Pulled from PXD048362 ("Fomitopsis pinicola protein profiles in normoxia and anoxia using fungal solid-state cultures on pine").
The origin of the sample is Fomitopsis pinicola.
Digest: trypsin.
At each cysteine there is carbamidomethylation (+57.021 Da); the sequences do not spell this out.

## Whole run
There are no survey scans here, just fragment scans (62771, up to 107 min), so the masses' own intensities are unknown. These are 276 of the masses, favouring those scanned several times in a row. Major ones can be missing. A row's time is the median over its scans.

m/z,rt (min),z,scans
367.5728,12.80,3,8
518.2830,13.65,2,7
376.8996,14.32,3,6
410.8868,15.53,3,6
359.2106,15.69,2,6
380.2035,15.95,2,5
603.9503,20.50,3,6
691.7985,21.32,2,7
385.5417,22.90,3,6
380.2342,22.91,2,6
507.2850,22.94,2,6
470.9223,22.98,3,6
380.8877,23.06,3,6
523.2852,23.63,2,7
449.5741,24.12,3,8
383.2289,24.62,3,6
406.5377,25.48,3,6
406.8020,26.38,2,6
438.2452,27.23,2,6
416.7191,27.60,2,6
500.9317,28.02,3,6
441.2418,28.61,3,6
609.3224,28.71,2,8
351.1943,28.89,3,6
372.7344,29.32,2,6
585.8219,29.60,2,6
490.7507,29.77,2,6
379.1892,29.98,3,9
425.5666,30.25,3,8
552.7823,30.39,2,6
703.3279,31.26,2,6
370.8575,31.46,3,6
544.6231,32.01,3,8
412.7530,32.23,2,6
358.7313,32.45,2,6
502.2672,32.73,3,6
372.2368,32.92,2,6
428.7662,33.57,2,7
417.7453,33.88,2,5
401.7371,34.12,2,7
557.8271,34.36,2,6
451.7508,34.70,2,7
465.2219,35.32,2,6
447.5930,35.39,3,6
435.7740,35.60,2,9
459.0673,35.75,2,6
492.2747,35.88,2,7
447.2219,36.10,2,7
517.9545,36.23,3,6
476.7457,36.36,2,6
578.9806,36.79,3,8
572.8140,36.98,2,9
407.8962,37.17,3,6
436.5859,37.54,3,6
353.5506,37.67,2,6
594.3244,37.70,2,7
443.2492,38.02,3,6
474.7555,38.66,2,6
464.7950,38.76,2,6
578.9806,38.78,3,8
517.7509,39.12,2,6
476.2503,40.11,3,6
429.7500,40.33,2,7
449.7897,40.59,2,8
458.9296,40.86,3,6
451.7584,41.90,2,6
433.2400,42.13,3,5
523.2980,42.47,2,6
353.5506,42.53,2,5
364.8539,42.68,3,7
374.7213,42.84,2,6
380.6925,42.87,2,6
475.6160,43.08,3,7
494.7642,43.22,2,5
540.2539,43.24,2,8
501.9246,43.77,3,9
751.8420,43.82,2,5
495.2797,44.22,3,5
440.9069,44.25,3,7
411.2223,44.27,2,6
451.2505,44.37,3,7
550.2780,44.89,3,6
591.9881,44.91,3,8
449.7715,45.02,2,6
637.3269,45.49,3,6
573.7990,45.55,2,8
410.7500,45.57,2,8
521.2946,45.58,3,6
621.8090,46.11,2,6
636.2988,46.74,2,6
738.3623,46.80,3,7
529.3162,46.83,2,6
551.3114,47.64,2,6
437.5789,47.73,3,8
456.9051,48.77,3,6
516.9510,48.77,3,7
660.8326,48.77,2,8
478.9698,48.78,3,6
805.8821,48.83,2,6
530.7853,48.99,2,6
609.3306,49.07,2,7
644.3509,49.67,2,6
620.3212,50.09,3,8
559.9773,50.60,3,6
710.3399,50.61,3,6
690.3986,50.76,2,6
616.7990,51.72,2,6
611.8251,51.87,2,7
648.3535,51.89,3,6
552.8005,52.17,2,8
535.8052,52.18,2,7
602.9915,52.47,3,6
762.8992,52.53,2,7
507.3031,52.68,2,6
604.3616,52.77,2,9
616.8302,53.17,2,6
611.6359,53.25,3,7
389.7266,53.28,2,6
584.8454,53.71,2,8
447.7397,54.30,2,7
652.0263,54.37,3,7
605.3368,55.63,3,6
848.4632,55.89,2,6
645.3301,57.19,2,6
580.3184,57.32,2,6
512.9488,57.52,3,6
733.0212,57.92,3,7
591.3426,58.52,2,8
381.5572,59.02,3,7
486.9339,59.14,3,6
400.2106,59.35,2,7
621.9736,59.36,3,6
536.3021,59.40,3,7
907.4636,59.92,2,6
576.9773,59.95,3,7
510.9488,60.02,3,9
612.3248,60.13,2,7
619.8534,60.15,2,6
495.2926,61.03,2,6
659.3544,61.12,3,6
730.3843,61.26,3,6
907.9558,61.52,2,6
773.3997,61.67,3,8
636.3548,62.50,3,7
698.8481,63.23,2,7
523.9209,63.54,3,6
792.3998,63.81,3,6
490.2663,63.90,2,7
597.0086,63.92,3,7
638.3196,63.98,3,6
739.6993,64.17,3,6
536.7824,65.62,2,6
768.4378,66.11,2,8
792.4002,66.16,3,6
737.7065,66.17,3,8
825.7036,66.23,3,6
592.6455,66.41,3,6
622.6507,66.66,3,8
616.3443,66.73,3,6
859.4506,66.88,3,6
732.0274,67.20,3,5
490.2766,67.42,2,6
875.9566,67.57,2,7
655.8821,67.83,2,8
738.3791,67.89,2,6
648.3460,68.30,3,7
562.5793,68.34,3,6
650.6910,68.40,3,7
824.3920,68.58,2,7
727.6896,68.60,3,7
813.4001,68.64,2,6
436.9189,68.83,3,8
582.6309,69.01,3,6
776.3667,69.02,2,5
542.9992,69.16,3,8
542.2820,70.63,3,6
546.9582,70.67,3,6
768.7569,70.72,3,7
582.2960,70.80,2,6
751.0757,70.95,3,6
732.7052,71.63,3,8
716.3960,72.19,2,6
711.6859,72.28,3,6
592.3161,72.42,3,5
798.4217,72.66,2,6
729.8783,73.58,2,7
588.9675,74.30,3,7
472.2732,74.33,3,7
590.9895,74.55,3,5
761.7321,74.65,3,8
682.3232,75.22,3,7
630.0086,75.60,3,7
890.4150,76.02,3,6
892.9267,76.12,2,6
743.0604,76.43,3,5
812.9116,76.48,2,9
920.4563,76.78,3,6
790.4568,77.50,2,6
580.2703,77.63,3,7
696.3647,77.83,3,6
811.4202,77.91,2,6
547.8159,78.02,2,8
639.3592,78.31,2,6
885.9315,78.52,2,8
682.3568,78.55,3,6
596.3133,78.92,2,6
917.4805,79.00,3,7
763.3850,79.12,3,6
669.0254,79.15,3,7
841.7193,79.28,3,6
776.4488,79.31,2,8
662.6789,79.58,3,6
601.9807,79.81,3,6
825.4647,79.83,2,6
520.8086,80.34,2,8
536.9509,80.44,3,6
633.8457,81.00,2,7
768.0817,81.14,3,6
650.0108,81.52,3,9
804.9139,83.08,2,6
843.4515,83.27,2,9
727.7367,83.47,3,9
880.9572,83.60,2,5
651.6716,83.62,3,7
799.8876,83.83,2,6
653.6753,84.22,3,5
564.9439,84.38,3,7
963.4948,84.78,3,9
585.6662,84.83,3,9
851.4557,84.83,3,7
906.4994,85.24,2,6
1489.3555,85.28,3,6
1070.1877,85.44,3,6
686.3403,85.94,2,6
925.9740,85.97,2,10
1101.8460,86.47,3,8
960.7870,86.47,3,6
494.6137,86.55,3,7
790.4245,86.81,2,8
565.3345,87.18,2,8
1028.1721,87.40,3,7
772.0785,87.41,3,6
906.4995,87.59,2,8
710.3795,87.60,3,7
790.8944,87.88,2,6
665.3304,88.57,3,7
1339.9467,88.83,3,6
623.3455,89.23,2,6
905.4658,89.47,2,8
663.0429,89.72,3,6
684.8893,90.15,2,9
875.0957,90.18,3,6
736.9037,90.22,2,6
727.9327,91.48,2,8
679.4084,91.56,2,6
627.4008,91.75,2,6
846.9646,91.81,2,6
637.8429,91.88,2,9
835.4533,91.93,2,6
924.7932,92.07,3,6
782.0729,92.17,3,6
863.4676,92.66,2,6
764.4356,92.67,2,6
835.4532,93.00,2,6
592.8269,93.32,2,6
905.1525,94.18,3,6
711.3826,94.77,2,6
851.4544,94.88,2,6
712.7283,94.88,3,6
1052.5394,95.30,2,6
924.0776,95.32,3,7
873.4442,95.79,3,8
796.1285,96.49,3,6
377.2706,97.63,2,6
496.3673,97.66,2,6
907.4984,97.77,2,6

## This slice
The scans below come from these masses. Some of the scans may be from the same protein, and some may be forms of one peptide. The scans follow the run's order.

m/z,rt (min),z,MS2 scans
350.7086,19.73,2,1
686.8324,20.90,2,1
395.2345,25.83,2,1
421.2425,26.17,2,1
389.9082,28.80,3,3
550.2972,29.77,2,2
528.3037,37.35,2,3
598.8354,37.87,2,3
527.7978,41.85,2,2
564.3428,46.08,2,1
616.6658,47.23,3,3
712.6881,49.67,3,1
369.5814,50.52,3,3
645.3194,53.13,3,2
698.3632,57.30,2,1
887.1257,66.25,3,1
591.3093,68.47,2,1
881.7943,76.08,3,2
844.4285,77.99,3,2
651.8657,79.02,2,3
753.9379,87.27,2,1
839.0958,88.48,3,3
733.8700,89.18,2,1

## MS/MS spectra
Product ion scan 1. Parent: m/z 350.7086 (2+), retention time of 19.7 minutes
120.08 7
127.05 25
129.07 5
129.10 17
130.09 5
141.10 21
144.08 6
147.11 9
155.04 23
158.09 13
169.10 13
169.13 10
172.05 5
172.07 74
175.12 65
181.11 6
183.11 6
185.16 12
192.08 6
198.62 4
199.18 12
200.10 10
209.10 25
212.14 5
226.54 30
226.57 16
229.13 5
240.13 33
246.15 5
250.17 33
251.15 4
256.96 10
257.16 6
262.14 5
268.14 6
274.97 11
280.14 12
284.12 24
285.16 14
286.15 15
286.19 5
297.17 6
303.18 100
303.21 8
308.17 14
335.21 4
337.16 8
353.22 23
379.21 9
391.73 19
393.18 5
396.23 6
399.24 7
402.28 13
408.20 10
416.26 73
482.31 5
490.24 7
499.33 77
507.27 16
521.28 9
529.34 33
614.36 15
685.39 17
Putative peptide: GNLIGAR
Posterior probability: 0.98
Source protein: Cytochrome P450 (FOMPIDRAFT_129534, S8DX39, Fomitopsis schrenkii)
Assigned peaks:
120.08 7 none
127.05 25 none
129.07 5 none
129.10 17 none
130.09 5 none
141.10 21 none
144.08 6 a2
147.11 9 none
155.04 23 b2-NH3
158.09 13 y1-NH3
169.10 13 none
169.13 10 none
172.05 5 none
172.07 74 b2
175.12 65 y1
181.11 6 none
183.11 6 none
185.16 12 none
192.08 6 none
198.62 4 none
199.18 12 none
200.10 10 none
209.10 25 none
212.14 5 none
226.54 30 none
226.57 16 none
229.13 5 y2-NH3
240.13 33 none
246.15 5 y2
250.17 33 none
251.15 4 none
256.96 10 none
257.16 6 a3
262.14 5 none
268.14 6 none
274.97 11 none
280.14 12 none
284.12 24 none
285.16 14 b3
286.15 15 y3-NH3
286.19 5 none
297.17 6 none
303.18 100 y3
303.21 8 none
308.17 14 none
335.21 4 none
337.16 8 none
353.22 23 none
379.21 9 none
391.73 19 none
393.18 5 none
396.23 6 none
399.24 7 none
402.28 13 none
408.20 10 none
416.26 73 y4
482.31 5 none
490.24 7 none
499.33 77 none
507.27 16 none
521.28 9 none
529.34 33 y5
614.36 15 none
685.39 17 none

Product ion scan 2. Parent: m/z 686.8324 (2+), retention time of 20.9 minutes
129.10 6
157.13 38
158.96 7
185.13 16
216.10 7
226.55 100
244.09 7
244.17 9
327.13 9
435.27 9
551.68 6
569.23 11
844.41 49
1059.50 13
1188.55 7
Putative peptide: AIENTPTADDTPK
Posterior probability: 0.90
Source protein: Peptidyl-prolyl cis-trans isomerase D (FOMPIDRAFT_161848, S8EJ09, Fomitopsis schrenkii)
Assigned peaks:
129.10 6 y1-H2O
157.13 38 a2
158.96 7 none
185.13 16 b2
216.10 7 internal-NT
226.55 100 none
244.09 7 internal-EN
244.17 9 y2
327.13 9 none
435.27 9 none
551.68 6 none
569.23 11 none
844.41 49 y8
1059.50 13 y10
1188.55 7 y11

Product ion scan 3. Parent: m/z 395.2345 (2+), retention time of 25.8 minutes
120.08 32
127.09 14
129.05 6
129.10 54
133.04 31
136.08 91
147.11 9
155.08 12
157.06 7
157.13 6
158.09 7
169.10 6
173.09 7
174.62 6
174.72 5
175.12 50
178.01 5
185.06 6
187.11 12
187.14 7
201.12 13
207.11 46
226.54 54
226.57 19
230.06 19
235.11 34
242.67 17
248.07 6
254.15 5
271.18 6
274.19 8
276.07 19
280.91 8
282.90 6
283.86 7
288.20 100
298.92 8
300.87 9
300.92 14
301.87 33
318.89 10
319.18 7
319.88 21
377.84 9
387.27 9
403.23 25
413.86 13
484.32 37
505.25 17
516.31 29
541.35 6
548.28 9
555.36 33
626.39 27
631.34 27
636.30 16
Putative peptide: YAAPIVR
Posterior probability: 0.99
Source protein: Ribosome assembly protein 1 (FOMPIDRAFT_1111715, S8EQH5, Fomitopsis schrenkii)
Assigned peaks:
120.08 32 none
127.09 14 none
129.05 6 none
129.10 54 none
133.04 31 none
136.08 91 imm(Y)
147.11 9 none
155.08 12 none
157.06 7 none
157.13 6 none
158.09 7 y1-NH3
169.10 6 none
173.09 7 none
174.62 6 none
174.72 5 none
175.12 50 y1
178.01 5 none
185.06 6 none
187.11 12 none
187.14 7 none
201.12 13 none
207.11 46 a2
226.54 54 none
226.57 19 none
230.06 19 none
235.11 34 b2
242.67 17 y4(2+)
248.07 6 none
254.15 5 none
271.18 6 none
274.19 8 y2
276.07 19 none
280.91 8 none
282.90 6 none
283.86 7 none
288.20 100 none
298.92 8 none
300.87 9 none
300.92 14 none
301.87 33 none
318.89 10 none
319.18 7 none
319.88 21 none
377.84 9 none
387.27 9 y3
403.23 25 none
413.86 13 none
484.32 37 y4
505.25 17 none
516.31 29 none
541.35 6 none
548.28 9 none
555.36 33 y5
626.39 27 y6
631.34 27 none
636.30 16 none

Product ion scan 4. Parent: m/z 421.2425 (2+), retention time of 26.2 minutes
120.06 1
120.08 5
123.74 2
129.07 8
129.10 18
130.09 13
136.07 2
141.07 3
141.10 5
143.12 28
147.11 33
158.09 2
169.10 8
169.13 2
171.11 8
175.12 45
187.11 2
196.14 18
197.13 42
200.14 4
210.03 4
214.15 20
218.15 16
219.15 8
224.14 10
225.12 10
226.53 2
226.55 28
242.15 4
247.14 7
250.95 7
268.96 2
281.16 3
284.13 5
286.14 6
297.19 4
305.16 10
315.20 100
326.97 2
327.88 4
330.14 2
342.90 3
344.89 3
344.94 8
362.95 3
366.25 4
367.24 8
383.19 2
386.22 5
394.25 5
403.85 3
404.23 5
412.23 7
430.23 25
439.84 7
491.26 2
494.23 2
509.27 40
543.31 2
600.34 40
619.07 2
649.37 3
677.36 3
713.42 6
Putative peptide: QLGIDPAK
Posterior probability: 0.99
Source protein: acetyl-CoA C-acetyltransferase (FOMPIDRAFT_1025840, S8DPX5, Fomitopsis schrenkii)
Assigned peaks:
120.06 1 none
120.08 5 none
123.74 2 none
129.07 8 none
129.10 18 y1-H2O
130.09 13 y1-NH3
136.07 2 none
141.07 3 none
141.10 5 internal-PA-CO
143.12 28 internal-LG-CO
147.11 33 y1
158.09 2 none
169.10 8 internal-PA
169.13 2 none
171.11 8 internal-LG
175.12 45 none
187.11 2 none
196.14 18 none
197.13 42 none
200.14 4 y2-H2O
210.03 4 none
214.15 20 a2
218.15 16 y2
219.15 8 none
224.14 10 b2-H2O
225.12 10 b2-NH3
226.53 2 none
226.55 28 none
242.15 4 b2
247.14 7 none
250.95 7 none
268.96 2 none
281.16 3 b3-H2O
284.13 5 internal-DPA
286.14 6 internal-GID
297.19 4 y3-H2O
305.16 10 none
315.20 100 y3
326.97 2 none
327.88 4 none
330.14 2 none
342.90 3 none
344.89 3 none
344.94 8 none
362.95 3 none
366.25 4 none
367.24 8 none
383.19 2 internal-GIDP
386.22 5 none
394.25 5 b4-H2O
403.85 3 none
404.23 5 none
412.23 7 none
430.23 25 y4
439.84 7 none
491.26 2 none
494.23 2 none
509.27 40 b5-H2O
543.31 2 y5
600.34 40 y6
619.07 2 none
649.37 3 none
677.36 3 b7-H2O
713.42 6 y7

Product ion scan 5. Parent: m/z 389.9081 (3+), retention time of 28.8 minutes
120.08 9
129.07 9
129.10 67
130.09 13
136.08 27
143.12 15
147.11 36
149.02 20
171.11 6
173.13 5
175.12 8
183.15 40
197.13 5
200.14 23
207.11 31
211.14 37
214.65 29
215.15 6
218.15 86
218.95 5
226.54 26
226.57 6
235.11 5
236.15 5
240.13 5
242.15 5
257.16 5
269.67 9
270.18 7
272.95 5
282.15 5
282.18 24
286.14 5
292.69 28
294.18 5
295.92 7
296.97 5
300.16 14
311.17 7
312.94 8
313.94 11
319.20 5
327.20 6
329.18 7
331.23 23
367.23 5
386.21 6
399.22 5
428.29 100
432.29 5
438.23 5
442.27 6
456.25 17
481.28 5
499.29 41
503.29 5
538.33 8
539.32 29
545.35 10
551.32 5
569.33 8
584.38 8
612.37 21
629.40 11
Putative peptide: AKELGLQPLAK
Posterior probability: 0.99
Source protein: acetyl-CoA C-acetyltransferase (FOMPIDRAFT_1025840, S8DPX5, Fomitopsis schrenkii)
Assigned peaks:
120.08 9 none
129.07 9 none
129.10 67 y1-H2O
130.09 13 y1-NH3
136.08 27 none
143.12 15 internal-LG-CO
147.11 36 y1
149.02 20 none
171.11 6 internal-LG
173.13 5 none
175.12 8 none
183.15 40 internal-PL-CO
197.13 5 none
200.14 23 b2
207.11 31 none
211.14 37 internal-PL
214.65 29 y4(2+)
215.15 6 none
218.15 86 y2
218.95 5 none
226.54 26 none
226.57 6 none
235.11 5 none
236.15 5 none
240.13 5 none
242.15 5 internal-LQ
257.16 5 none
269.67 9 none
270.18 7 none
272.95 5 none
282.15 5 internal-ELG-H2O
282.18 24 internal-PLA
286.14 5 none
292.69 28 none
294.18 5 none
295.92 7 none
296.97 5 none
300.16 14 internal-ELG
311.17 7 b3-H2O
312.94 8 none
313.94 11 none
319.20 5 none
327.20 6 none
329.18 7 b3
331.23 23 y3
367.23 5 none
386.21 6 none
399.22 5 none
428.29 100 y4
432.29 5 none
438.23 5 none
442.27 6 b4
456.25 17 none
481.28 5 b5-H2O
499.29 41 b5
503.29 5 none
538.33 8 none
539.32 29 y5-NH3
545.35 10 none
551.32 5 none
569.33 8 none
584.38 8 a6
612.37 21 b6
629.40 11 none

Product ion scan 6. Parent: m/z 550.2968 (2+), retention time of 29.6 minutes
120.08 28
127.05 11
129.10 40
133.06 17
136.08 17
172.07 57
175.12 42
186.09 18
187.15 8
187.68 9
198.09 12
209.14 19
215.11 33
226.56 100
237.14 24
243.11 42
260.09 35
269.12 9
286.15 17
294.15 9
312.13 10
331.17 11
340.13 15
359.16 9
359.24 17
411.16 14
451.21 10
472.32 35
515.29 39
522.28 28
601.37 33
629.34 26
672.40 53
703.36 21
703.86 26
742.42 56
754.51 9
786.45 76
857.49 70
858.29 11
Putative peptide: GGGAANAEIALR
Posterior probability: 0.99
Source protein: Peptidyl-prolyl cis-trans isomerase D (FOMPIDRAFT_161848, S8EJ09, Fomitopsis schrenkii)
Assigned peaks:
120.08 28 none
127.05 11 none
129.10 40 none
133.06 17 none
136.08 17 none
172.07 57 b3
175.12 42 y1
186.09 18 internal-GGA
187.15 8 none
187.68 9 none
198.09 12 none
209.14 19 none
215.11 33 a4
226.56 100 none
237.14 24 none
243.11 42 b4
260.09 35 none
269.12 9 none
286.15 17 none
294.15 9 none
312.13 10 none
331.17 11 none
340.13 15 none
359.16 9 none
359.24 17 y3
411.16 14 b6-NH3
451.21 10 none
472.32 35 y4
515.29 39 none
522.28 28 none
601.37 33 y5
629.34 26 none
672.40 53 y6
703.36 21 none
703.86 26 none
742.42 56 none
754.51 9 none
786.45 76 y7
857.49 70 y8
858.29 11 none
Probable co-eluting peptide: SDGVLNPSGVR [z=2] - b3 260.09, b4 359.16, y5 515.29, y6 629.34, y7 742.42

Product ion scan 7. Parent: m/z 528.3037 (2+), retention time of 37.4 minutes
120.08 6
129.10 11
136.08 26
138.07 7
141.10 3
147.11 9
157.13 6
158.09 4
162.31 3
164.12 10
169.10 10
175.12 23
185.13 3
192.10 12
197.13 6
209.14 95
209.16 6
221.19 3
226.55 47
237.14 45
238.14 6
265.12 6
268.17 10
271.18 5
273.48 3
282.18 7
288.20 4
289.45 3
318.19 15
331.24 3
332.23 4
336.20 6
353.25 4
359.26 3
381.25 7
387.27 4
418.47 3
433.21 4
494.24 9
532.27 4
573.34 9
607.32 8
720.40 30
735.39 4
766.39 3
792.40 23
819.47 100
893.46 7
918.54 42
Putative peptide: HVVFGEVIR
Posterior probability: 0.99
Source protein: Peptidyl-prolyl cis-trans isomerase D (FOMPIDRAFT_161848, S8EJ09, Fomitopsis schrenkii)
Assigned peaks:
120.08 6 imm(F)
129.10 11 none
136.08 26 none
138.07 7 none
141.10 3 none
147.11 9 none
157.13 6 none
158.09 4 y1-NH3
162.31 3 none
164.12 10 none
169.10 10 none
175.12 23 y1
185.13 3 none
192.10 12 none
197.13 6 none
209.14 95 a2
209.16 6 none
221.19 3 none
226.55 47 none
237.14 45 b2
238.14 6 none
265.12 6 none
268.17 10 none
271.18 5 y2-NH3
273.48 3 none
282.18 7 none
288.20 4 y2
289.45 3 none
318.19 15 b3-H2O
331.24 3 none
332.23 4 none
336.20 6 b3
353.25 4 none
359.26 3 none
381.25 7 none
387.27 4 y3
418.47 3 none
433.21 4 internal-VFGE
494.24 9 none
532.27 4 none
573.34 9 y5
607.32 8 none
720.40 30 y6
735.39 4 none
766.39 3 none
792.40 23 none
819.47 100 y7
893.46 7 none
918.54 42 y8

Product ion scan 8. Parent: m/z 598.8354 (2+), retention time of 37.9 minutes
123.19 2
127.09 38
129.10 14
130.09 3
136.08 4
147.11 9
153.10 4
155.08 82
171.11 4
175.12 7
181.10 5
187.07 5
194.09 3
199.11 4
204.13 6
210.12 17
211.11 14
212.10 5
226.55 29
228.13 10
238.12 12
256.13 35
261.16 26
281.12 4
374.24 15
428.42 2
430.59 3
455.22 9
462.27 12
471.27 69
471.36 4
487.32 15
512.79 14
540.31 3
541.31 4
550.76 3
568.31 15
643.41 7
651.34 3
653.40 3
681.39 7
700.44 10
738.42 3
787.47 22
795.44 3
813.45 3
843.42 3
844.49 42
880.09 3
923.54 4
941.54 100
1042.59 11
Putative peptide: GPTPGSGGVLLGGK
Posterior probability: 0.99
Source protein: Cytochrome P450 (FOMPIDRAFT_129534, S8DX39, Fomitopsis schrenkii)
Assigned peaks:
123.19 2 none
127.09 38 a2
129.10 14 y1-H2O
130.09 3 y1-NH3
136.08 4 none
147.11 9 y1
153.10 4 none
155.08 82 b2
171.11 4 internal-LG
175.12 7 none
181.10 5 internal-PT-H2O
187.07 5 none
194.09 3 none
199.11 4 internal-PT
204.13 6 y2
210.12 17 none
211.11 14 none
212.10 5 none
226.55 29 none
228.13 10 a3
238.12 12 b3-H2O
256.13 35 b3
261.16 26 y3
281.12 4 none
374.24 15 y4
428.42 2 none
430.59 3 none
455.22 9 internal-PGSGGV
462.27 12 y11-H2O(2+)
471.27 69 y11(2+)
471.36 4 none
487.32 15 y5
512.79 14 y12-H2O(2+)
540.31 3 none
541.31 4 none
550.76 3 none
568.31 15 none
643.41 7 y7
651.34 3 none
653.40 3 none
681.39 7 none
700.44 10 y8
738.42 3 none
787.47 22 y9
795.44 3 none
813.45 3 none
843.42 3 none
844.49 42 y10
880.09 3 none
923.54 4 y11-H2O
941.54 100 y11
1042.59 11 y12

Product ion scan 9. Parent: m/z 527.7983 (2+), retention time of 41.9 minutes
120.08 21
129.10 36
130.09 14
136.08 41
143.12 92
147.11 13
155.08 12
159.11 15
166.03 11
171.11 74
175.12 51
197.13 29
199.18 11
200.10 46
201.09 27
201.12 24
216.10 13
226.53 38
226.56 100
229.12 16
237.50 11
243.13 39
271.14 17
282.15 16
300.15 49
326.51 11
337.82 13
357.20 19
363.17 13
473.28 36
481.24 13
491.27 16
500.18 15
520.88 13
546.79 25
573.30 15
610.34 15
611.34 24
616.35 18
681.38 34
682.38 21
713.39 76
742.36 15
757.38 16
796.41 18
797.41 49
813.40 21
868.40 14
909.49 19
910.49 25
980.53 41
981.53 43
Putative peptide: ELVPVDQVR
Posterior probability: 0.90
Source protein: Ribosome assembly protein 1 (FOMPIDRAFT_1111715, S8EQH5, Fomitopsis schrenkii)
Assigned peaks:
120.08 21 none
129.10 36 none
130.09 14 none
136.08 41 none
143.12 92 none
147.11 13 none
155.08 12 none
159.11 15 none
166.03 11 none
171.11 74 none
175.12 51 y1
197.13 29 none
199.18 11 none
200.10 46 none
201.09 27 none
201.12 24 none
216.10 13 none
226.53 38 none
226.56 100 none
229.12 16 none
237.50 11 none
243.13 39 b2
271.14 17 none
282.15 16 none
300.15 49 none
326.51 11 none
337.82 13 none
357.20 19 y6(2+)
363.17 13 none
473.28 36 none
481.24 13 none
491.27 16 none
500.18 15 none
520.88 13 none
546.79 25 none
573.30 15 none
610.34 15 none
611.34 24 none
616.35 18 y5
681.38 34 none
682.38 21 none
713.39 76 y6
742.36 15 none
757.38 16 none
796.41 18 none
797.41 49 none
813.40 21 none
868.40 14 none
909.49 19 none
910.49 25 none
980.53 41 none
981.53 43 none
Probable co-eluting peptide: VAEVAQALDAHGLQR [z=3] - b2 171.11, b3 300.15, y4 473.28, y5 610.34, y6 681.38, y7 796.41, y8 909.49, y9 980.53

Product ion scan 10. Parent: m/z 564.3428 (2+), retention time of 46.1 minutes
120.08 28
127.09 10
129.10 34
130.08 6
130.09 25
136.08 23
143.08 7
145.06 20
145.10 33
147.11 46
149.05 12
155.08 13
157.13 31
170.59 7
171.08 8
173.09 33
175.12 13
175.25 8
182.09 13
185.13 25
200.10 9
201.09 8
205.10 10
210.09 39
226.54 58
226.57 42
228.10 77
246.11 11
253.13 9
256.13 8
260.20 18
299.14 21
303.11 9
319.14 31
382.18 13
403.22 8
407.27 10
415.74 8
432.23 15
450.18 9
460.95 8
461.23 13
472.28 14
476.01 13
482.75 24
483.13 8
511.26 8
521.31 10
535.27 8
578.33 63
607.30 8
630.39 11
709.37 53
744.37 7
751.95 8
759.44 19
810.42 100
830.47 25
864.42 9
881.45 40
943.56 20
Putative peptide: AILAELDKVR
Posterior probability: 0.90
Source protein: Peptidyl-prolyl cis-trans isomerase D (FOMPIDRAFT_161848, S8EJ09, Fomitopsis schrenkii)
Assigned peaks:
120.08 28 none
127.09 10 none
129.10 34 none
130.08 6 none
130.09 25 none
136.08 23 none
143.08 7 none
145.06 20 none
145.10 33 none
147.11 46 none
149.05 12 none
155.08 13 none
157.13 31 a2
170.59 7 none
171.08 8 none
173.09 33 none
175.12 13 y1
175.25 8 none
182.09 13 none
185.13 25 b2
200.10 9 none
201.09 8 none
205.10 10 none
210.09 39 none
226.54 58 none
226.57 42 none
228.10 77 none
246.11 11 none
253.13 9 none
256.13 8 none
260.20 18 none
299.14 21 none
303.11 9 none
319.14 31 none
382.18 13 none
403.22 8 none
407.27 10 none
415.74 8 y7(2+)
432.23 15 none
450.18 9 none
460.95 8 none
461.23 13 none
472.28 14 y8(2+)
476.01 13 none
482.75 24 none
483.13 8 none
511.26 8 none
521.31 10 none
535.27 8 none
578.33 63 none
607.30 8 none
630.39 11 y5
709.37 53 none
744.37 7 none
751.95 8 none
759.44 19 y6
810.42 100 none
830.47 25 y7
864.42 9 none
881.45 40 none
943.56 20 y8
Probable co-eluting peptide: GSTATMGNFLK [z=2] - b2 145.06, y1 147.11, b3 246.11, y2 260.20, y3 407.27, y4 521.31, y5 578.33, y6 709.37, y7 810.42, y8 881.45

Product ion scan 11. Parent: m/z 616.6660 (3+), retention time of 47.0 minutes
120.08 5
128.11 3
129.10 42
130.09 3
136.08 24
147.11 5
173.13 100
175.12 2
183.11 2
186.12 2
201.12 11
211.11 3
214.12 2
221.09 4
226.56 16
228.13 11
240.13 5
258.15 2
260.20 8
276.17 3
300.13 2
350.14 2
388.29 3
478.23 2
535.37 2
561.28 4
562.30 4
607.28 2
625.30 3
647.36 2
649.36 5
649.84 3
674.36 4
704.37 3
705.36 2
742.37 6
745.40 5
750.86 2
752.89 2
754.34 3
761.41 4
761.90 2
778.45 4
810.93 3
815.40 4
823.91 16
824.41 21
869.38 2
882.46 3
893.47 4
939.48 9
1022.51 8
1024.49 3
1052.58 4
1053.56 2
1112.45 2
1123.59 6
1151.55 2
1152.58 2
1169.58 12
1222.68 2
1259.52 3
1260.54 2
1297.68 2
Putative peptide: INVNGGAVALGHAIGNSGAR
Posterior probability: 0.99
Source protein: acetyl-CoA C-acetyltransferase (FOMPIDRAFT_1025840, S8DPX5, Fomitopsis schrenkii)
Assigned peaks:
120.08 5 none
128.11 3 none
129.10 42 none
130.09 3 none
136.08 24 none
147.11 5 none
173.13 100 none
175.12 2 y1
183.11 2 none
186.12 2 none
201.12 11 none
211.11 3 b2-NH3
214.12 2 none
221.09 4 none
226.56 16 none
228.13 11 b2
240.13 5 none
258.15 2 none
260.20 8 none
276.17 3 none
300.13 2 none
350.14 2 none
388.29 3 none
478.23 2 none
535.37 2 none
561.28 4 y6
562.30 4 y12(2+)
607.28 2 none
625.30 3 none
647.36 2 y14(2+)
649.36 5 none
649.84 3 none
674.36 4 y7
704.37 3 y16(2+)
705.36 2 none
742.37 6 none
745.40 5 y8
750.86 2 none
752.89 2 y17-NH3(2+)
754.34 3 none
761.41 4 y17(2+)
761.90 2 none
778.45 4 none
810.93 3 y18(2+)
815.40 4 none
823.91 16 none
824.41 21 none
869.38 2 none
882.46 3 y9
893.47 4 none
939.48 9 y10
1022.51 8 none
1024.49 3 none
1052.58 4 y11
1053.56 2 none
1112.45 2 none
1123.59 6 y12
1151.55 2 none
1152.58 2 none
1169.58 12 none
1222.68 2 y13
1259.52 3 none
1260.54 2 none
1297.68 2 none
Probable co-eluting peptide: SIYGEKFEDENFKLK [z=3] - y1 147.11, b2 201.12, y2 260.20, y3 388.29, y4 535.37, y6 778.45, y7 893.47, y8 1022.51, y9 1169.58, y10 1297.68

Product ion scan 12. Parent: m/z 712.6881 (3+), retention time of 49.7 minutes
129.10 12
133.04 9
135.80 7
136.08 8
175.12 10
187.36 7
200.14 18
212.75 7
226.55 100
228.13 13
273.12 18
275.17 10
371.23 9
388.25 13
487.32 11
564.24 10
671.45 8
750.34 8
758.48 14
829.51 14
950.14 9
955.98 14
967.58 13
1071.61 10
Putative peptide: SGQYGAAGVCNGGGAASAIVIQK
Posterior probability: 0.90
Source protein: acetyl-CoA C-acetyltransferase (FOMPIDRAFT_1025840, S8DPX5, Fomitopsis schrenkii)
Assigned peaks:
129.10 12 y1-H2O
133.04 9 imm(C(cam))
135.80 7 none
136.08 8 imm(Y)
175.12 10 none
187.36 7 none
200.14 18 none
212.75 7 none
226.55 100 none
228.13 13 internal-AGV
273.12 18 b3
275.17 10 y2
371.23 9 y3-NH3
388.25 13 y3
487.32 11 y4
564.24 10 b6
671.45 8 y6
750.34 8 none
758.48 14 y7
829.51 14 y8
950.14 9 none
955.98 14 none
967.58 13 none
1071.61 10 y12

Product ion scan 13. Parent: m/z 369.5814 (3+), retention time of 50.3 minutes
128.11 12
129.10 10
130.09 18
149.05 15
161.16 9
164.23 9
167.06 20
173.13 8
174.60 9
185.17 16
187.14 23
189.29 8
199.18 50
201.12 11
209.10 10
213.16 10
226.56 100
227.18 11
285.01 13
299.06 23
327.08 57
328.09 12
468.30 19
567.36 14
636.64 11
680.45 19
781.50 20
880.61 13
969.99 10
Putative peptide: IIVTLVHALK
Posterior probability: 0.95
Source protein: acetyl-CoA C-acetyltransferase (FOMPIDRAFT_1025840, S8DPX5, Fomitopsis schrenkii)
Assigned peaks:
128.11 12 none
129.10 10 y1-H2O
130.09 18 y1-NH3
149.05 15 none
161.16 9 none
164.23 9 none
167.06 20 none
173.13 8 none
174.60 9 none
185.17 16 none
187.14 23 none
189.29 8 none
199.18 50 a2
201.12 11 none
209.10 10 none
213.16 10 none
226.56 100 none
227.18 11 b2
285.01 13 none
299.06 23 none
327.08 57 none
328.09 12 none
468.30 19 y4
567.36 14 y5
636.64 11 none
680.45 19 y6
781.50 20 y7
880.61 13 none
969.99 10 none

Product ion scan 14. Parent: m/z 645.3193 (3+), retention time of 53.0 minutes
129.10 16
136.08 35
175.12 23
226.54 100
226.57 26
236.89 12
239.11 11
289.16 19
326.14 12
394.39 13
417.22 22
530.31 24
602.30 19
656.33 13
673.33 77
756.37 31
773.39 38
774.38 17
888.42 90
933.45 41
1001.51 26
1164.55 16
Putative peptide: THSIYAPYIDQDLQNR
Posterior probability: 0.99
Source protein: L-type lectin-like domain-containing protein (FOMPIDRAFT_1023801, S8E5T3, Fomitopsis schrenkii)
Assigned peaks:
129.10 16 none
136.08 35 imm(Y)
175.12 23 y1
226.54 100 none
226.57 26 none
236.89 12 none
239.11 11 b2
289.16 19 y2
326.14 12 b3
394.39 13 none
417.22 22 y3
530.31 24 y4
602.30 19 b5
656.33 13 none
673.33 77 b6
756.37 31 y6-NH3
773.39 38 y6
774.38 17 none
888.42 90 y7
933.45 41 b8
1001.51 26 y8
1164.55 16 y9

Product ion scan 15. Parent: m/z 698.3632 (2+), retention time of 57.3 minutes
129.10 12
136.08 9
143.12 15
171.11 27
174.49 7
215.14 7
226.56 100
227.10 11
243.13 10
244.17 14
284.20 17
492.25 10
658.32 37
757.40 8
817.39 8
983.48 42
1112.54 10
Putative peptide: VALEPEVPADMPK
Posterior probability: 0.99
Source protein: Ribosome assembly protein 1 (FOMPIDRAFT_1111715, S8EQH5, Fomitopsis schrenkii)
Assigned peaks:
129.10 12 y1-H2O
136.08 9 none
143.12 15 a2
171.11 27 b2
174.49 7 none
215.14 7 internal-LE-CO
226.56 100 none
227.10 11 internal-EP
243.13 10 internal-LE
244.17 14 y2
284.20 17 b3
492.25 10 y9(2+)
658.32 37 y6
757.40 8 y7
817.39 8 none
983.48 42 y9
1112.54 10 y10

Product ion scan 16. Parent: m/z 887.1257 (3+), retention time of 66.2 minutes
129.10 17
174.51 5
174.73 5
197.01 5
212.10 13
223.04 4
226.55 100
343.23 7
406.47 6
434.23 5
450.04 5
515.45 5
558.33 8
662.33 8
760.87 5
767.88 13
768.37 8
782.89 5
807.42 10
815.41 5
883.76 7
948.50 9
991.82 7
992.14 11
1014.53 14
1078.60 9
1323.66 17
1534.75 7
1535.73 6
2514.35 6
Putative peptide: KGGTITPANSSPLNDGASALILM[Oxidation]SAEK
Posterior probability: 0.60
Competing matches: none of these, probability 0.40
Source protein: acetyl-CoA C-acetyltransferase (FOMPIDRAFT_1025840, S8DPX5, Fomitopsis schrenkii), if the peptide is right
Assigned peaks:
129.10 17 y1-H2O
174.51 5 none
174.73 5 none
197.01 5 none
212.10 13 none
223.04 4 none
226.55 100 none
343.23 7 none
406.47 6 none
434.23 5 y4
450.04 5 none
515.45 5 none
558.33 8 b6
662.33 8 none
760.87 5 none
767.88 13 none
768.37 8 none
782.89 5 b17-NH3(2+)
807.42 10 y7
815.41 5 none
883.76 7 none
948.50 9 none
991.82 7 none
992.14 11 none
1014.53 14 b11
1078.60 9 y10
1323.66 17 none
1534.75 7 none
1535.73 6 none
2514.35 6 none

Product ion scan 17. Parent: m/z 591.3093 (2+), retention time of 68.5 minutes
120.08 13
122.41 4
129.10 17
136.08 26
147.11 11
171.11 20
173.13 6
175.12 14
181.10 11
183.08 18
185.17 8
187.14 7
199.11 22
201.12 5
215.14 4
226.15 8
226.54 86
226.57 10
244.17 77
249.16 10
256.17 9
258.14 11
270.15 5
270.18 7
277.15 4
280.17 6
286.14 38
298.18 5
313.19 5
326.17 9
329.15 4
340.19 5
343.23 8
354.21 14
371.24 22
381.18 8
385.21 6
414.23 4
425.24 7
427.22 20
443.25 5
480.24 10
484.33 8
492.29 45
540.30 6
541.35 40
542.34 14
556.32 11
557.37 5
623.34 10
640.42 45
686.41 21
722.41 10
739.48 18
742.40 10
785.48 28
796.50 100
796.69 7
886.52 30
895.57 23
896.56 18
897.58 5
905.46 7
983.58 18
Putative peptide: LYYWGGIPGR
Posterior probability: 0.90
Source protein: Glutathione transferase (DAEQUDRAFT_726011, A0A165QWP8, Daedalea quercina)
Assigned peaks:
120.08 13 none
122.41 4 none
129.10 17 none
136.08 26 imm(Y)
147.11 11 none
171.11 20 none
173.13 6 none
175.12 14 y1
181.10 11 none
183.08 18 none
185.17 8 none
187.14 7 none
199.11 22 none
201.12 5 none
215.14 4 none
226.15 8 none
226.54 86 none
226.57 10 none
244.17 77 none
249.16 10 a2
256.17 9 none
258.14 11 none
270.15 5 none
270.18 7 none
277.15 4 none
280.17 6 none
286.14 38 none
298.18 5 none
313.19 5 none
326.17 9 none
329.15 4 none
340.19 5 none
343.23 8 none
354.21 14 none
371.24 22 none
381.18 8 none
385.21 6 none
414.23 4 none
425.24 7 none
427.22 20 none
443.25 5 none
480.24 10 none
484.33 8 none
492.29 45 none
540.30 6 none
541.35 40 none
542.34 14 none
556.32 11 y6
557.37 5 none
623.34 10 none
640.42 45 none
686.41 21 none
722.41 10 none
739.48 18 none
742.40 10 y7
785.48 28 none
796.50 100 none
796.69 7 none
886.52 30 none
895.57 23 none
896.56 18 none
897.58 5 none
905.46 7 y8
983.58 18 none
Probable co-eluting peptide: GDIVGVVGIPVR [z=2] - b3 286.14, y3 371.24, b4 385.21, y4 484.33, y5 541.35, y6 640.42, y7 739.48, y8 796.50, y9 895.57

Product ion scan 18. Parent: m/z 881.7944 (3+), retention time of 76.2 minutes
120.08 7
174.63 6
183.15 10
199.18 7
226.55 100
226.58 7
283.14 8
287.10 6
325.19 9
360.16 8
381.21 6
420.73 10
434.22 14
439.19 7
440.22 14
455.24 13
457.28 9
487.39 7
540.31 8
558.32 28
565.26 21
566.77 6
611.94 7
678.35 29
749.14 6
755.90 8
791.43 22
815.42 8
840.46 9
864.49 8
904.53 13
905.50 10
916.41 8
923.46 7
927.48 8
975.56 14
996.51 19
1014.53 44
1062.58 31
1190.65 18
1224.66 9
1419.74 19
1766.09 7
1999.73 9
Putative peptide: KGGTITPANSSPLNDGASALILMSAEK
Posterior probability: 0.99
Source protein: acetyl-CoA C-acetyltransferase (FOMPIDRAFT_1025840, S8DPX5, Fomitopsis schrenkii)
Assigned peaks:
120.08 7 none
174.63 6 none
183.15 10 none
199.18 7 none
226.55 100 none
226.58 7 none
283.14 8 y5(2+)
287.10 6 internal-NDG
325.19 9 internal-PLN
360.16 8 none
381.21 6 none
420.73 10 b9(2+)
434.22 14 y4
439.19 7 none
440.22 14 internal-PLND
455.24 13 b10-H2O(2+)
457.28 9 b5
487.39 7 none
540.31 8 b6-H2O
558.32 28 b6
565.26 21 y5
566.77 6 none
611.94 7 none
678.35 29 y6
749.14 6 none
755.90 8 none
791.43 22 y7
815.42 8 y16(2+)
840.46 9 b9
864.49 8 none
904.53 13 y8
905.50 10 none
916.41 8 none
923.46 7 none
927.48 8 b10
975.56 14 y9
996.51 19 b11-H2O
1014.53 44 b11
1062.58 31 y10
1190.65 18 y12
1224.66 9 b13
1419.74 19 y14
1766.09 7 none
1999.73 9 none

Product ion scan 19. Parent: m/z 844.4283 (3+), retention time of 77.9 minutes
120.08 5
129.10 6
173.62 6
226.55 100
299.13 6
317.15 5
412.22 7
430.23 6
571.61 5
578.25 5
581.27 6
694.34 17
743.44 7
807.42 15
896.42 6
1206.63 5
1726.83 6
Putative peptide: GGTITPANSSPLNDGASALILM[Oxidation]SAEK
Posterior probability: 0.60
Competing matches: none of these, probability 0.40
Source protein: acetyl-CoA C-acetyltransferase (FOMPIDRAFT_1025840, S8DPX5, Fomitopsis schrenkii), if the peptide is right
Assigned peaks:
120.08 5 none
129.10 6 y1-H2O
173.62 6 none
226.55 100 none
299.13 6 none
317.15 5 none
412.22 7 b5-H2O
430.23 6 b5
571.61 5 none
578.25 5 none
581.27 6 y5
694.34 17 y6
743.44 7 none
807.42 15 y7
896.42 6 none
1206.63 5 y12
1726.83 6 none

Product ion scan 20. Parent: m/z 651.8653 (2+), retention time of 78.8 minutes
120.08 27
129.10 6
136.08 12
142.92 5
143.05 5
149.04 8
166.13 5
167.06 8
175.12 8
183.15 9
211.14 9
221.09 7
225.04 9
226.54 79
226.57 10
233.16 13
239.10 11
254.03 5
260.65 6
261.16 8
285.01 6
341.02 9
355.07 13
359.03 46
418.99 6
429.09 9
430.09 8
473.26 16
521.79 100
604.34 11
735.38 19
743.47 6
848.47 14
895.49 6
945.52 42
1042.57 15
Putative peptide: LFPPLMTSLQR
Posterior probability: 0.99
Source protein: Cytochrome P450 (FOMPIDRAFT_129534, S8DX39, Fomitopsis schrenkii)
Assigned peaks:
120.08 27 imm(F)
129.10 6 none
136.08 12 none
142.92 5 none
143.05 5 none
149.04 8 none
166.13 5 none
167.06 8 none
175.12 8 y1
183.15 9 internal-PL-CO
211.14 9 internal-PL
221.09 7 none
225.04 9 none
226.54 79 none
226.57 10 none
233.16 13 a2
239.10 11 none
254.03 5 none
260.65 6 none
261.16 8 b2
285.01 6 none
341.02 9 none
355.07 13 none
359.03 46 none
418.99 6 none
429.09 9 none
430.09 8 none
473.26 16 y8(2+)
521.79 100 y9(2+)
604.34 11 y5
735.38 19 y6
743.47 6 none
848.47 14 y7
895.49 6 none
945.52 42 y8
1042.57 15 y9

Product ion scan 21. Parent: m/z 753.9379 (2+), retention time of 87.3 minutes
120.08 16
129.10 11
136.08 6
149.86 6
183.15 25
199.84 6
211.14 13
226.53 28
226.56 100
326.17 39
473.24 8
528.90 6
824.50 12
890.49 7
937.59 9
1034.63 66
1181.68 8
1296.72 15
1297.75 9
Putative peptide: PIDFPIAPTVALPR
Posterior probability: 0.65
Competing matches: PIDFPIAPTVAIPR, probability 0.25
Leucine and isoleucine cannot be told apart here.
Source protein: acetyl-CoA C-acetyltransferase (FOMPIDRAFT_1025840, S8DPX5, Fomitopsis schrenkii)
Assigned peaks for the leading candidate:
120.08 16 imm(F)
129.10 11 none
136.08 6 none
149.86 6 none
183.15 25 a2
199.84 6 none
211.14 13 b2
226.53 28 none
226.56 100 none
326.17 39 b3
473.24 8 b4
528.90 6 none
824.50 12 y8
890.49 7 none
937.59 9 y9
1034.63 66 y10
1181.68 8 y11
1296.72 15 y12
1297.75 9 none

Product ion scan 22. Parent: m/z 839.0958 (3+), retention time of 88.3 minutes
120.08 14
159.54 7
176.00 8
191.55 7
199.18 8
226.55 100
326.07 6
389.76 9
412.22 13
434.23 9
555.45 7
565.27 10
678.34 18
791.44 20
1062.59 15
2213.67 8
Relative to scan 18, the neutral mass is about 128.10 Da lighter. Recurring here: that scan's y4, y5, y7 and y10.
Putative peptide: GGTITPANSSPLNDGASALILMSAEK
Posterior probability: 0.60
Competing matches: none of these, probability 0.40
Source protein: acetyl-CoA C-acetyltransferase (FOMPIDRAFT_1025840, S8DPX5, Fomitopsis schrenkii), if the peptide is right
Assigned peaks:
120.08 14 none
159.54 7 none
176.00 8 none
191.55 7 none
199.18 8 none
226.55 100 none
326.07 6 none
389.76 9 none
412.22 13 b5-H2O
434.23 9 y4
555.45 7 none
565.27 10 y5
678.34 18 none
791.44 20 y7
1062.59 15 y10
2213.67 8 none

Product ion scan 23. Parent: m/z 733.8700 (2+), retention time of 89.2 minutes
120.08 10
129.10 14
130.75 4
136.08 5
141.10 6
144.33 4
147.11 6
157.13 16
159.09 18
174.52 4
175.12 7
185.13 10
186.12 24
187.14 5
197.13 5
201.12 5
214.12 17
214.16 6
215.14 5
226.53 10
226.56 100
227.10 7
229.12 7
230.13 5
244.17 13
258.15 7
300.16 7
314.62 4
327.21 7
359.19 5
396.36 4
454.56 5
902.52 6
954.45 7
Putative peptide: NVLWGDFYLDPK
Posterior probability: 0.99
Source protein: Ribosome assembly protein 1 (FOMPIDRAFT_1111715, S8EQH5, Fomitopsis schrenkii)
Assigned peaks:
120.08 10 imm(F)
129.10 14 y1-H2O
130.75 4 none
136.08 5 imm(Y)
141.10 6 none
144.33 4 none
147.11 6 y1
157.13 16 none
159.09 18 imm(W)
174.52 4 none
175.12 7 none
185.13 10 none
186.12 24 a2
187.14 5 none
197.13 5 none
201.12 5 none
214.12 17 b2
214.16 6 none
215.14 5 none
226.53 10 none
226.56 100 none
227.10 7 none
229.12 7 none
230.13 5 none
244.17 13 y2
258.15 7 none
300.16 7 none
314.62 4 none
327.21 7 b3
359.19 5 y3
396.36 4 none
454.56 5 none
902.52 6 none
954.45 7 y8

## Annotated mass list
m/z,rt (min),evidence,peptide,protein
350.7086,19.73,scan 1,GNLIGAR,Cytochrome P450 (S8DX39)
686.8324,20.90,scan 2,AIENTPTADDTPK,Peptidyl-prolyl cis-trans isomerase D (S8EJ09)
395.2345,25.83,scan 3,YAAPIVR,Ribosome assembly protein 1 (S8EQH5)
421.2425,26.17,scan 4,QLGIDPAK,acetyl-CoA C-acetyltransferase (S8DPX5)
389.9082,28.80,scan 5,AKELGLQPLAK,acetyl-CoA C-acetyltransferase (S8DPX5)
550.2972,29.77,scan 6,GGGAANAEIALR,Peptidyl-prolyl cis-trans isomerase D (S8EJ09)
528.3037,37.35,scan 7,HVVFGEVIR,Peptidyl-prolyl cis-trans isomerase D (S8EJ09)
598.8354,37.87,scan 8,GPTPGSGGVLLGGK,Cytochrome P450 (S8DX39)
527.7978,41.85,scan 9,ELVPVDQVR,Ribosome assembly protein 1 (S8EQH5)
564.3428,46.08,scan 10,AILAELDKVR,Peptidyl-prolyl cis-trans isomerase D (S8EJ09)
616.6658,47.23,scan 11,INVNGGAVALGHAIGNSGAR,acetyl-CoA C-acetyltransferase (S8DPX5)
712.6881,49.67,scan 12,SGQYGAAGVCNGGGAASAIVIQK,acetyl-CoA C-acetyltransferase (S8DPX5)
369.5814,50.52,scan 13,IIVTLVHALK,acetyl-CoA C-acetyltransferase (S8DPX5)
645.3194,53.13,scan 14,THSIYAPYIDQDLQNR,L-type lectin-like domain-containing protein (S8E5T3)
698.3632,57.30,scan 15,VALEPEVPADMPK,Ribosome assembly protein 1 (S8EQH5)
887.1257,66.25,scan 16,KGGTITPANSSPLNDGASALILM[Oxidation]SAEK (uncertain),"acetyl-CoA C-acetyltransferase (S8DPX5), if the peptide is right"
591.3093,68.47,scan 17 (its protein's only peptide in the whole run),LYYWGGIPGR,Glutathione transferase (A0A165QWP8) (rests on one peptide)
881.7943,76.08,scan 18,KGGTITPANSSPLNDGASALILMSAEK,acetyl-CoA C-acetyltransferase (S8DPX5)
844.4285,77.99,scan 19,GGTITPANSSPLNDGASALILM[Oxidation]SAEK (uncertain),"acetyl-CoA C-acetyltransferase (S8DPX5), if the peptide is right"
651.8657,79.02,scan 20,LFPPLMTSLQR,Cytochrome P450 (S8DX39)
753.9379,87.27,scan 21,PIDFPIAPTVALPR (I or L uncertain),acetyl-CoA C-acetyltransferase (S8DPX5)
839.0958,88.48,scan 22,GGTITPANSSPLNDGASALILMSAEK (uncertain),"acetyl-CoA C-acetyltransferase (S8DPX5), if the peptide is right"
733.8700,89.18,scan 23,NVLWGDFYLDPK,Ribosome assembly protein 1 (S8EQH5)

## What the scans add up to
- Scans 1, 8 and 20: 3 peptides of Cytochrome P450 (FOMPIDRAFT_129534, S8DX39, Fomitopsis schrenkii). These scans cover residues 131-137 and 375-399 of its 519 residues.
- Scans 2, 6, 7 and 10: 4 peptides of Peptidyl-prolyl cis-trans isomerase D (FOMPIDRAFT_161848, S8EJ09, Fomitopsis schrenkii). These scans cover residues 135-143, 150-162, 284-295 and 346-355 of its 374 residues.
- Scans 3, 9, 15 and 23: 4 peptides of Ribosome assembly protein 1 (FOMPIDRAFT_1111715, S8EQH5, Fomitopsis schrenkii). These scans cover residues 271-282, 558-566 and 616-635 of its 1073 residues.
- Scans 4, 5, 11, 12, 13, 18 and 21: 7 peptides of acetyl-CoA C-acetyltransferase (FOMPIDRAFT_1025840, S8DPX5, Fomitopsis schrenkii). These scans cover residues 262-299, 310-323 and 354-414 of its 415 residues. Scans 16, 19 and 22 may belong here too.